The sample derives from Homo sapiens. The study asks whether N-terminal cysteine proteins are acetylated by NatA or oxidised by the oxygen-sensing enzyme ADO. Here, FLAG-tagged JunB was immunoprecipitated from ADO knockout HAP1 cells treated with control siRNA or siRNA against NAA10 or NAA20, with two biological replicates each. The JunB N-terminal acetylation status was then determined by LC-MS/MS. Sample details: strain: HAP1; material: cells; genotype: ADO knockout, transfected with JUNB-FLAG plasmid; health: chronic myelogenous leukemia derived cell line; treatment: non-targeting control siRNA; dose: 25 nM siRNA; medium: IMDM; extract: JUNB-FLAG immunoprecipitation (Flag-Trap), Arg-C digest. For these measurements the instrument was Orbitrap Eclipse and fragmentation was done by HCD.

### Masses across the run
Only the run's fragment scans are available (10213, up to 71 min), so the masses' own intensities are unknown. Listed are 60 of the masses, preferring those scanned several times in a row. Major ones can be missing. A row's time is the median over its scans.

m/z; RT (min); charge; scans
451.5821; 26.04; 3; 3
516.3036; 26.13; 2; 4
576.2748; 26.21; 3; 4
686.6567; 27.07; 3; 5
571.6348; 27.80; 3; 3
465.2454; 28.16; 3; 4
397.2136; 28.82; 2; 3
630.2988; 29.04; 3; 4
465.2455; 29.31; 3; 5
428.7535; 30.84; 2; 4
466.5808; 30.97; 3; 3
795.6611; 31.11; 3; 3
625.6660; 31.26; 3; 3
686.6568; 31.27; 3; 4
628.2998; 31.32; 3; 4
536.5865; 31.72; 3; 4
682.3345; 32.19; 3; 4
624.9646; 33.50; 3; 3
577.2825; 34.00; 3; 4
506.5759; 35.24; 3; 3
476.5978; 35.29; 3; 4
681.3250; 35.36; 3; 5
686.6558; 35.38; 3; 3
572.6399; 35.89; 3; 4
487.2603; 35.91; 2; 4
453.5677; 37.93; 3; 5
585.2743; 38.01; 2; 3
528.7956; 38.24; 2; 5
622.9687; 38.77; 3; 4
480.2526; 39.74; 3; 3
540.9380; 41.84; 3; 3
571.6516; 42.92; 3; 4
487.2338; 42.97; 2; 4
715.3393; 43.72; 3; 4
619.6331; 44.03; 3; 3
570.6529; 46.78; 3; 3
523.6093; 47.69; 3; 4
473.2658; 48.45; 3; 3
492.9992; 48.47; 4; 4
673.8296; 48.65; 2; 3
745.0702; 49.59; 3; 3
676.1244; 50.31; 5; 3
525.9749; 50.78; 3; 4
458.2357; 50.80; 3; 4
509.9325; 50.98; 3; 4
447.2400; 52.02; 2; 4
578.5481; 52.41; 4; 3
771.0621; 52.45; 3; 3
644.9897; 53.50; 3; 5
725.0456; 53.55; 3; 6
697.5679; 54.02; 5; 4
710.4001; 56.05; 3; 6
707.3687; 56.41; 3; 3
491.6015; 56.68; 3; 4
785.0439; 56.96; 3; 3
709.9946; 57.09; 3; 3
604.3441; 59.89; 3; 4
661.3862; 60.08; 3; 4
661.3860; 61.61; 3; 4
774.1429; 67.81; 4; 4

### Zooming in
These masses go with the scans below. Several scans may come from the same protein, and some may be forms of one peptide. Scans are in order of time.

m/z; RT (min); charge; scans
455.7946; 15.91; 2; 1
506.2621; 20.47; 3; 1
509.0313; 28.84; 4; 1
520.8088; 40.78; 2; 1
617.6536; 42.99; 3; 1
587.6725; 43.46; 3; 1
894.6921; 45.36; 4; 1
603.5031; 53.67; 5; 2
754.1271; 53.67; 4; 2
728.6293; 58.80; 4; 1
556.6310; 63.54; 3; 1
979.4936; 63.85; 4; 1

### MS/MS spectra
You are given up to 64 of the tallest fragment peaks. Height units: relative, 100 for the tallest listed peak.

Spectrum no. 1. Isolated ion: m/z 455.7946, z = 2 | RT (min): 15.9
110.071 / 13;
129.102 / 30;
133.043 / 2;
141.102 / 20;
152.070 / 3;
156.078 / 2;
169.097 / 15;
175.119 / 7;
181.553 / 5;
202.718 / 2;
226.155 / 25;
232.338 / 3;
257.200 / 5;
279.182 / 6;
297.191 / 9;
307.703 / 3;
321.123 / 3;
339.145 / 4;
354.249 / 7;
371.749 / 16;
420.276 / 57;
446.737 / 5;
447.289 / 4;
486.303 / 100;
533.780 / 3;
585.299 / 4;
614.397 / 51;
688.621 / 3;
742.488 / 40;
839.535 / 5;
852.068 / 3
Call: APKKPLTR, 99%
From: Lamina-associated polypeptide 2, isoforms beta/gamma (TMPO, P42167)
Assignments: a(2)+ 141.10, b(2)+ 169.10, y(1)+ 175.12, internal-PK 226.16, b(3)-H2O+ 279.18, b(3)+ 297.19, y(5)++ 307.70, internal-PKK 354.25, y(6)++ 371.75, y(7)++ 420.28, y(4)+ 486.30, y(5)+ 614.40, y(6)+ 742.49

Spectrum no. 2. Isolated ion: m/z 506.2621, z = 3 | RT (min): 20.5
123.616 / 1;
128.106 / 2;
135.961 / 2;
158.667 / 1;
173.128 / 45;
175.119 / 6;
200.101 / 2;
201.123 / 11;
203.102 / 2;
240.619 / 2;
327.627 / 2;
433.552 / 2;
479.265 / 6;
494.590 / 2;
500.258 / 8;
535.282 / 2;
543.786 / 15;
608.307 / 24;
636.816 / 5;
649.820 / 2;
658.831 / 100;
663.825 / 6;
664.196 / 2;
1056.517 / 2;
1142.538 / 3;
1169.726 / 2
Call: SLTEEQQQRIER, 90%
From: TIMELESS-interacting protein (TIPIN, Q9BVW5)
Assignments: a(2)+ 173.13, y(1)+ 175.12, b(2)+ 201.12, y(7)++ 479.27, parent-H2O+++ 500.26, y(8)++ 543.79, y(9)++ 608.31, y(10)-H2O++ 649.82, y(10)++ 658.83

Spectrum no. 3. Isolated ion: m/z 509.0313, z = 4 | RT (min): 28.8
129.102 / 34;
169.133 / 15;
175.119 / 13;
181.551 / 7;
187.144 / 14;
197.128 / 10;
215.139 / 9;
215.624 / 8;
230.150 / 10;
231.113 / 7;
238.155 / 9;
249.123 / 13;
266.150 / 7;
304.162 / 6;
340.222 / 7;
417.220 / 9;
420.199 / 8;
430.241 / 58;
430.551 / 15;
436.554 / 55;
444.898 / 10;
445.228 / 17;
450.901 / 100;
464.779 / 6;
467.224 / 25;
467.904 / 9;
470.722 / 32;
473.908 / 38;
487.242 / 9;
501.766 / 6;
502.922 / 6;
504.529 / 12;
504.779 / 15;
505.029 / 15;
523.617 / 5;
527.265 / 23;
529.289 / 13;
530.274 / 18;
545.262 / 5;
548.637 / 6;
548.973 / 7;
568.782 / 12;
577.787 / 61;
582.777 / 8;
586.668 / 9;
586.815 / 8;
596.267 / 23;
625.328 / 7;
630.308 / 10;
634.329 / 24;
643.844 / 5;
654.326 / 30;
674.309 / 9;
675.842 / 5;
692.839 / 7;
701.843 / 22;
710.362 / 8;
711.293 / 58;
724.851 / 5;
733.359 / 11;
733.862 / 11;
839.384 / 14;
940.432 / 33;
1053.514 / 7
Call: EFLKTKNLGLSKEDPASR, 99%
From: Endosome-associated-trafficking regulator 1 (ENTR1, Q96C92)
Assignments: y(1)+ 175.12, y(4)++ 215.62, a(2)+ 249.12, y(4)+ 430.24, y(8)++ 445.23, y(9)++ 501.77, parent-H2O++++ 504.53, parent-NH3++++ 504.78, parent-NH3++++ iso1 505.03, y(5)-H2O+ 527.27, y(10)++ 530.27, y(5)+ 545.26, y(15)+++ 548.64, y(15)+++ iso1 548.97, y(11)++ 586.82, y(12)++ 643.84, y(6)+ 674.31

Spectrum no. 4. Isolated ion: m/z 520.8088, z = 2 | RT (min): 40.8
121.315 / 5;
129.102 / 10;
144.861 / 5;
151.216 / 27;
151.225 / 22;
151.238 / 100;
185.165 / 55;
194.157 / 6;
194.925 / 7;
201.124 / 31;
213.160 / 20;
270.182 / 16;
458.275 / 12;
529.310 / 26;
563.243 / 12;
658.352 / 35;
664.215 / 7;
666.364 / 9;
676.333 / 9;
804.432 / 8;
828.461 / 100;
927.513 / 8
Call: LVGLEAPSVR, 99%
From: Retinol dehydrogenase 13 (RDH13, Q8NBN7)
Assignments: a(2)+ 185.17, b(2)+ 213.16, b(3)+ 270.18, y(4)+ 458.28, y(5)+ 529.31, y(6)+ 658.35, y(8)+ 828.46

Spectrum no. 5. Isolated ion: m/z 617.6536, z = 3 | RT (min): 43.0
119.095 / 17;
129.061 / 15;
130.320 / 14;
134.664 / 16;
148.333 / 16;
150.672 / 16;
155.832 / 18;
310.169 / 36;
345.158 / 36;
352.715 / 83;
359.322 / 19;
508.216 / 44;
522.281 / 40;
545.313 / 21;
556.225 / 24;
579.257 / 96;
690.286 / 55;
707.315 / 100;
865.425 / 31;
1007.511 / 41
Call: KKLQEMVSSIQASMDR, 60%
From: Deubiquitinating protein VCPIP1 (VCPIP1, Q96JH7), if the peptide is right
Assignments: y(6)-H2O++ 345.16, y(4)+ 508.22, y(5)+ 579.26, y(6)-NH3+ 690.29, y(6)+ 707.32

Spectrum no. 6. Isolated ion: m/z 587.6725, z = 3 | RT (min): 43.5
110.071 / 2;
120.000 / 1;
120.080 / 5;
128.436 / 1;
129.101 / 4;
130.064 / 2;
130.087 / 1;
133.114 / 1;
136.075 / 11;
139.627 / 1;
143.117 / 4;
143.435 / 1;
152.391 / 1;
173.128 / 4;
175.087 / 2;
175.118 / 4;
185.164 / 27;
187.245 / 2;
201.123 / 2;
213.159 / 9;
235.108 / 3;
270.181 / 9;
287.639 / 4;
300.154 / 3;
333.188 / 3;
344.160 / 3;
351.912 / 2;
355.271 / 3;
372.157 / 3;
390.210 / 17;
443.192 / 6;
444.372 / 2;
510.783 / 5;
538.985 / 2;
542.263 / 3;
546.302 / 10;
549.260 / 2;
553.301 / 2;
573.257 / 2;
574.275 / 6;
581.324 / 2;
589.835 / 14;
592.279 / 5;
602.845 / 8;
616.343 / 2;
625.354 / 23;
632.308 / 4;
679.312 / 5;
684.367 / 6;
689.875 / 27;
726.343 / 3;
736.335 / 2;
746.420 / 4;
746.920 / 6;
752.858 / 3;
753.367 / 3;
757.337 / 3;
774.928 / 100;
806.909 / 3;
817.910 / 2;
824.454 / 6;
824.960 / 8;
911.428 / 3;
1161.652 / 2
Call: LVGLEAPSVREQPLPR, 90%
From: Retinol dehydrogenase 13 (RDH13, Q8NBN7)
Assignments: y(1)+ 175.12, a(2)+ 185.16, b(2)+ 213.16, b(3)+ 270.18, internal-GLE 300.15, y(10)-NH3++ 581.32, y(10)++ 589.84, y(11)-H2O++ 616.34, y(11)++ 625.35, y(12)++ 689.88, y(13)++ 746.42, y(13)++ iso1 746.92, y(14)++ 774.93, y(15)++ 824.45, y(15)++ iso1 824.96

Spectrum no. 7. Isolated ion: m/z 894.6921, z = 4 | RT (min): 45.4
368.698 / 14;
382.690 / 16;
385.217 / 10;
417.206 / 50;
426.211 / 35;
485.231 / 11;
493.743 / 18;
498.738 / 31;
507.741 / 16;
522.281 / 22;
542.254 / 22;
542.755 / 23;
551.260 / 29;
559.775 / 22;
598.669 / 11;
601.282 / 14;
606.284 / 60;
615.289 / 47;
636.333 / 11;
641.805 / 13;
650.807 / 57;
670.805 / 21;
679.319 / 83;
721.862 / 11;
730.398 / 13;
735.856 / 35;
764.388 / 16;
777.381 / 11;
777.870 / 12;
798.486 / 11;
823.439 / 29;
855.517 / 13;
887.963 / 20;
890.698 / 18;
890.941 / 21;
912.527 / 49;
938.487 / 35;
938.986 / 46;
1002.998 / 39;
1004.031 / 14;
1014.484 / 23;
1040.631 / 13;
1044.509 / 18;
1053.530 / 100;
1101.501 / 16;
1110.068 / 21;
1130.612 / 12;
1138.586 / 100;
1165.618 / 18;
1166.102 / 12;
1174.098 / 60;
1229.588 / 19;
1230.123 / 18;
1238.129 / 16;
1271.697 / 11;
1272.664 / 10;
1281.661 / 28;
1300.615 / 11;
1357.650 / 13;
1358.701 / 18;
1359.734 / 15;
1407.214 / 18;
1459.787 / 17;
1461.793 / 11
Call: RVEHNQSYSQAGITETEWTSGSSKGGPLQALTR, 99%
From: Lamina-associated polypeptide 2, isoforms beta/gamma (TMPO, P42167)
Assignments: b(6)++ 382.69, b(3)+ 385.22, b(7)-H2O++ 417.21, b(7)++ 426.21, b(8)-H2O++ 498.74, b(8)++ 507.74, b(4)+ 522.28, b(9)-H2O++ 542.25, b(9)-H2O++ iso1 542.76, b(9)++ 551.26, b(16)+++ 601.28, b(10)-H2O++ 606.28, b(10)++ 615.29, b(5)+ 636.33, b(11)-H2O++ 641.81, b(11)++ 650.81, b(12)-NH3++ 670.81, b(12)++ 679.32, y(15)++ 730.40, b(13)++ 735.86, b(6)+ 764.39, b(14)-H2O++ 777.38, b(14)-NH3++ 777.87, y(7)+ 798.49, y(16)++ 823.44, y(8)+ 855.52, y(17)++ 887.96, y(9)+ 912.53, y(18)++ 938.49, y(18)++ iso1 938.99, y(19)++ 1003.00, b(8)+ 1014.48, y(10)+ 1040.63, y(20)-H2O++ 1044.51, y(20)++ 1053.53, b(9)+ 1101.50, y(21)++ 1110.07, y(22)++ 1138.59, y(23)++ 1174.10, b(10)+ 1229.59, y(24)++ 1238.13, y(13)+ 1271.70, y(25)++ 1281.66, b(11)+ 1300.62, b(12)+ 1357.65, y(15)+ 1459.79

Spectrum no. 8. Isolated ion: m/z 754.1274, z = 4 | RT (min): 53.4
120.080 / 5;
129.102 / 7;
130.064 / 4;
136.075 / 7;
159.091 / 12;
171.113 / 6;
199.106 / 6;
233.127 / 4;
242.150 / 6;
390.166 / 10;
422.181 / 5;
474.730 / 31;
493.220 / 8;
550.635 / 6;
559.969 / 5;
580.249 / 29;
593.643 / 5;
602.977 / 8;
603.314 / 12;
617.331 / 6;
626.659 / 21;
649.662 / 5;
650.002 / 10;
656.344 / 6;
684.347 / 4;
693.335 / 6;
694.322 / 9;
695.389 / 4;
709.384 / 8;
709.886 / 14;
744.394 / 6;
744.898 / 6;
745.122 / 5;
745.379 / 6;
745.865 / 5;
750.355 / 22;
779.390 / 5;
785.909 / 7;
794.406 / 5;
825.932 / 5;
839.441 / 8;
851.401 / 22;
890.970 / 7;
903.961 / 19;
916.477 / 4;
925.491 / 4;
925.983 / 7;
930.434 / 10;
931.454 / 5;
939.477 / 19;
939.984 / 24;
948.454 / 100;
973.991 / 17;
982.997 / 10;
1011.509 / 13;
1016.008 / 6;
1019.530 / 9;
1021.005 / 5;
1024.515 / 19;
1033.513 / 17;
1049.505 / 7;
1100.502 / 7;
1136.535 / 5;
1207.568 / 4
Call: RVERDILKEMFPYEASTPTGISASC[Carbamidomethyl]R, 99%
From: Lamina-associated polypeptide 2, isoforms beta/gamma (TMPO, P42167)
Assignments: b(2)-NH3++ 120.08, immonium Y 136.08, internal-GI 171.11, internal-TP 199.11, internal-PYE 390.17, y(3)+ 422.18, y(9)++ 474.73, y(4)+ 493.22, b(13)+++ 559.97, y(5)+ 580.25, b(14)+++ 602.98, b(14)+++ iso1 603.31, b(15)+++ 626.66, b(5)+ 656.34, y(6)+ 693.34, b(11)++ 709.38, b(11)++ iso1 709.89, y(7)+ 750.36, b(13)++ 839.44, y(8)+ 851.40, b(14)++ 903.96, y(9)-H2O+ 930.43, b(15)++ 939.48, b(15)++ iso1 939.98, y(9)+ 948.45, b(16)-H2O++ 973.99, b(16)++ 983.00, b(17)-H2O++ 1024.52, b(17)++ 1033.51, y(10)+ 1049.51, y(11)+ 1136.54, y(12)+ 1207.57

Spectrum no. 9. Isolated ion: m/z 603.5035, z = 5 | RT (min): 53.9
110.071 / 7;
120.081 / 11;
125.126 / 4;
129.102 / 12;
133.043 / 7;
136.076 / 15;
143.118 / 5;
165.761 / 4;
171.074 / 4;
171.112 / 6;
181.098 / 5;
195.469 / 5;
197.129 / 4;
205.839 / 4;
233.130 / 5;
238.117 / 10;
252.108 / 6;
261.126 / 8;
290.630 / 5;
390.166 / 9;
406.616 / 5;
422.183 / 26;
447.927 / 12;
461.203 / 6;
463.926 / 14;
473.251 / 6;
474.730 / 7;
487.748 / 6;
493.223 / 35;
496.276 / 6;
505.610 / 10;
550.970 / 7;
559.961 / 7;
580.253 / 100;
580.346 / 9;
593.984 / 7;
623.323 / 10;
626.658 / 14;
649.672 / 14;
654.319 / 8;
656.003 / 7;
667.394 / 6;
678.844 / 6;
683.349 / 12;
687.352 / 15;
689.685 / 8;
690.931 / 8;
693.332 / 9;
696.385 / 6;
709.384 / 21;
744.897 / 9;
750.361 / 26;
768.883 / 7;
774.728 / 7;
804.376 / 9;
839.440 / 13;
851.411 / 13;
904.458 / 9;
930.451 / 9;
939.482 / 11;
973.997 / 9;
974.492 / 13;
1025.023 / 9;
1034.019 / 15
Same neutral mass as scan 8, in a different charge state and at about the same time. The peaks in common include that scan's b(15)+++, y(3)+, y(4)+, y(5)+, y(6)+, y(7)+, y(8)+ and y(9)++.
Call: RVERDILKEMFPYEASTPTGISASC[Carbamidomethyl]R, 90%
From: Lamina-associated polypeptide 2, isoforms beta/gamma (TMPO, P42167)
Assignments: b(2)-NH3++ 120.08, immonium C(cam) 133.04, immonium Y 136.08, internal-GI-CO 143.12, internal-GI 171.11, internal-PY-CO 233.13, internal-PY 261.13, y(5)++ 290.63, internal-PYE 390.17, y(3)+ 422.18, internal-PYEA 461.20, b(11)+++ 473.25, y(9)++ 474.73, y(4)+ 493.22, b(12)+++ 505.61, b(13)+++ 559.96, y(5)+ 580.25, b(15)+++ 626.66, y(6)+ 693.33, b(11)++ 709.38, y(7)+ 750.36, b(13)++ 839.44, y(8)+ 851.41, y(9)-H2O+ 930.45, b(15)++ 939.48, b(16)-H2O++ 974.00, b(16)-NH3++ 974.49, b(17)-NH3++ 1025.02

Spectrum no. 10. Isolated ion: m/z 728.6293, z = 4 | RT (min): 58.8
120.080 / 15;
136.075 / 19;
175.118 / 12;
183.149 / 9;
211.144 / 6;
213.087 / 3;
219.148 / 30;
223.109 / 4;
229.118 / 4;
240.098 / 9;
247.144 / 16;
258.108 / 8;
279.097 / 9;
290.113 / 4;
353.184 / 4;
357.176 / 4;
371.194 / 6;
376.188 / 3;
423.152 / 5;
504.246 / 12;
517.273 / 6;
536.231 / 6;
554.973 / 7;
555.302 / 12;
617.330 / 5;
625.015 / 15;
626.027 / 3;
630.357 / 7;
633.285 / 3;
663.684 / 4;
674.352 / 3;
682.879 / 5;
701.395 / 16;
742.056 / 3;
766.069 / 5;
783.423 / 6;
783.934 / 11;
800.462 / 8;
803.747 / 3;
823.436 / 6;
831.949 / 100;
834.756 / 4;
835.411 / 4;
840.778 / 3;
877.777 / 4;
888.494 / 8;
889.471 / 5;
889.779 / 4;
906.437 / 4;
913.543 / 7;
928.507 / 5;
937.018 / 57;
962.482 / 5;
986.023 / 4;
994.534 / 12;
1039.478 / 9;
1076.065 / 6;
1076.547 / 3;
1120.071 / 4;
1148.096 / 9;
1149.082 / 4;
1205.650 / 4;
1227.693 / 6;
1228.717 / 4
Call: FVEQLGSYDPLPNSHGEKLVALNLDR, 99%
From: Small ribosomal subunit protein bS16m (MRPS16, Q9Y3D3)
Assignments: immonium F 120.08, immonium Y 136.08, y(1)+ 175.12, internal-PL-CO 183.15, internal-PL 211.14, internal-DP 213.09, a(2)+ 219.15, internal-VE 229.12, internal-EQ-H2O 240.10, b(2)+ 247.14, internal-EQ 258.11, internal-YD 279.10, internal-EQL-H2O 353.18, internal-VEQ 357.18, internal-EQL 371.19, b(3)+ 376.19, internal-GSYD 423.15, b(4)+ 504.25, y(4)+ 517.27, y(15)+++ 554.97, y(15)+++ iso1 555.30, b(5)+ 617.33, y(17)+++ 625.02, y(5)+ 630.36, b(6)+ 674.35, y(12)++ 682.88, y(6)+ 701.40, y(14)++ 783.42, y(7)+ 800.46, y(15)-NH3++ 823.44, y(15)++ 831.95, y(16)++ 888.49, b(8)-H2O+ 906.44, y(8)+ 913.54, y(17)-NH3++ 928.51, y(17)++ 937.02, y(18)-NH3++ 986.02, y(18)++ 994.53, b(9)+ 1039.48, y(19)++ 1076.07, y(21)++ 1148.10, y(11)+ 1227.69

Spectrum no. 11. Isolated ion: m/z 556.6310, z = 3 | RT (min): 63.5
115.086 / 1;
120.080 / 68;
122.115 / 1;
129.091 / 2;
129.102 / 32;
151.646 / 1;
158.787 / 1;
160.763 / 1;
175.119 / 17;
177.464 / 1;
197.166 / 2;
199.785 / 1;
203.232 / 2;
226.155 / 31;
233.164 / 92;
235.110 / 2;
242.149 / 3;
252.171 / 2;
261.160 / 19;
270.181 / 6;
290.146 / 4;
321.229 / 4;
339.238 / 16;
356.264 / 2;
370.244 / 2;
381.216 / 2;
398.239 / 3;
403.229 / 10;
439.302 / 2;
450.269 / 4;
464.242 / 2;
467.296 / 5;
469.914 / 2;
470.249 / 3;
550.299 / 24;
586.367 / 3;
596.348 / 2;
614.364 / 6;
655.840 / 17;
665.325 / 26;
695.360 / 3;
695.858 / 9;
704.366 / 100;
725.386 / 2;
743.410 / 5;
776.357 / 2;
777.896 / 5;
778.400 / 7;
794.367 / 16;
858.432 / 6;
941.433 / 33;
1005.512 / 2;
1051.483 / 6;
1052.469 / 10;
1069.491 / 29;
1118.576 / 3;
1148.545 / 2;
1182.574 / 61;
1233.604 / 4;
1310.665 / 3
Call: LFPKLQFEDFIDR, 99%
From: TIMELESS-interacting protein (TIPIN, Q9BVW5)
Assignments: immonium F 120.08, y(1)+ 175.12, internal-PK 226.16, a(2)+ 233.16, internal-LQ 242.15, b(2)+ 261.16, y(2)+ 290.15, internal-PKL 339.24, internal-KLQ 370.24, y(3)+ 403.23, internal-PKLQ 467.30, y(11)+++ 469.91, y(11)+++ iso1 470.25, y(4)+ 550.30, internal-PKLQF 614.36, y(10)++ 655.84, y(5)+ 665.33, y(11)-H2O++ 695.36, y(11)-NH3++ 695.86, y(11)++ 704.37, internal-PKLQFE 743.41, y(6)-H2O+ 776.36, y(12)++ 777.90, y(12)++ iso1 778.40, y(6)+ 794.37, y(7)+ 941.43, y(8)-H2O+ 1051.48, y(8)-NH3+ 1052.47, y(8)+ 1069.49, b(9)+ 1118.58, y(9)+ 1182.57, y(10)+ 1310.67

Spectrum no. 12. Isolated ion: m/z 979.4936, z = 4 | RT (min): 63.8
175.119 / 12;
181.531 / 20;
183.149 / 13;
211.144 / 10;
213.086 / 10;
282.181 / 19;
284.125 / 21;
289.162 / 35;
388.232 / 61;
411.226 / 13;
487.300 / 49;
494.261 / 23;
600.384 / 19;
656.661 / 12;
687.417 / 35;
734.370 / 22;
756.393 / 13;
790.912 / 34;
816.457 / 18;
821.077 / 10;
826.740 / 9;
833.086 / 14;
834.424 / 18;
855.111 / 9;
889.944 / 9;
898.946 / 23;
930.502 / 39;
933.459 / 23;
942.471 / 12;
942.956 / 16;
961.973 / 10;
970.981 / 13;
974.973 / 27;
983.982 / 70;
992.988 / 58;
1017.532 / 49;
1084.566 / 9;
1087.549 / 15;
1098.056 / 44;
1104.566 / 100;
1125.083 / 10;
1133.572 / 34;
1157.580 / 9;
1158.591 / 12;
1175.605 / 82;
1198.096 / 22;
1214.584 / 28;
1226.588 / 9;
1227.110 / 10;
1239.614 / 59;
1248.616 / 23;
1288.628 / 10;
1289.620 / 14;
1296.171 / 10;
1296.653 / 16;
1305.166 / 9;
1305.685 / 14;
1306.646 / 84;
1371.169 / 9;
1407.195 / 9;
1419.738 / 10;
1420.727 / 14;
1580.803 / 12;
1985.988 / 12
Call: VETSEHFRIDGPVISESTPIAETIMASSNESLVVNR, 99%
From: Lamina-associated polypeptide 2, isoforms beta/gamma (TMPO, P42167)
Assignments: y(1)+ 175.12, internal-PI-CO 183.15, internal-PI 211.14, internal-PIA 282.18, y(2)+ 289.16, y(3)+ 388.23, internal-PIAE 411.23, y(4)+ 487.30, y(5)+ 600.38, y(6)+ 687.42, b(13)++ 734.37, b(14)++ 790.91, y(7)+ 816.46, b(15)++ 834.42, b(16)-H2O++ 889.94, b(16)++ 898.95, y(8)+ 930.50, b(17)-H2O++ 933.46, b(17)++ 942.47, b(18)-H2O++ 983.98, b(18)++ 992.99, y(9)+ 1017.53, y(10)-NH3+ 1087.55, b(20)++ 1098.06, y(10)+ 1104.57, b(21)++ 1133.57, y(11)+ 1175.61, b(22)++ 1198.10, b(10)+ 1214.58, b(23)-H2O++ 1239.61, b(23)++ 1248.62, y(12)-H2O+ 1288.63, y(12)-NH3+ 1289.62, b(24)-NH3++ 1296.65, b(24)++ 1305.17, y(12)+ 1306.65, y(13)+ 1419.74, b(14)+ 1580.80

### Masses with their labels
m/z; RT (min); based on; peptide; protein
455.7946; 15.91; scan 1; APKKPLTR; TMPO
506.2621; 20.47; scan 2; SLTEEQQQRIER; TIPIN
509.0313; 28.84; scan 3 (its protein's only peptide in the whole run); EFLKTKNLGLSKEDPASR; ENTR1 (rests on one peptide)
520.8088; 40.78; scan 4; LVGLEAPSVR; RDH13
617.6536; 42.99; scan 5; KKLQEMVSSIQASMDR (uncertain); VCPIP1, if the peptide is right
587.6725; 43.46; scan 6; LVGLEAPSVREQPLPR; RDH13
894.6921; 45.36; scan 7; RVEHNQSYSQAGITETEWTSGSSKGGPLQALTR; TMPO
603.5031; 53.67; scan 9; RVERDILKEMFPYEASTPTGISASC[Carbamidomethyl]R; TMPO
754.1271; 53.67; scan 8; RVERDILKEMFPYEASTPTGISASC[Carbamidomethyl]R; TMPO
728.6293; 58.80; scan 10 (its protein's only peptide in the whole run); FVEQLGSYDPLPNSHGEKLVALNLDR; MRPS16 (rests on one peptide)
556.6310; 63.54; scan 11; LFPKLQFEDFIDR; TIPIN
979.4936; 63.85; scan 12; VETSEHFRIDGPVISESTPIAETIMASSNESLVVNR; TMPO

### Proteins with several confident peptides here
- Scans 1, 7, 8, 9 and 12: 4 peptides of Lamina-associated polypeptide 2, isoforms beta/gamma (TMPO, P42167). These scans cover residues 216-248, 262-297, 321-328 and 339-364 of its 454 residues.
- Scans 2 and 11: 2 peptides of TIMELESS-interacting protein (TIPIN, Q9BVW5). These scans cover residues 114-126 and 194-205 of its 301 residues.
- Scans 4 and 6: 2 peptides of Retinol dehydrogenase 13 (RDH13, Q8NBN7). These scans cover residues 316-331 of its 331 residues.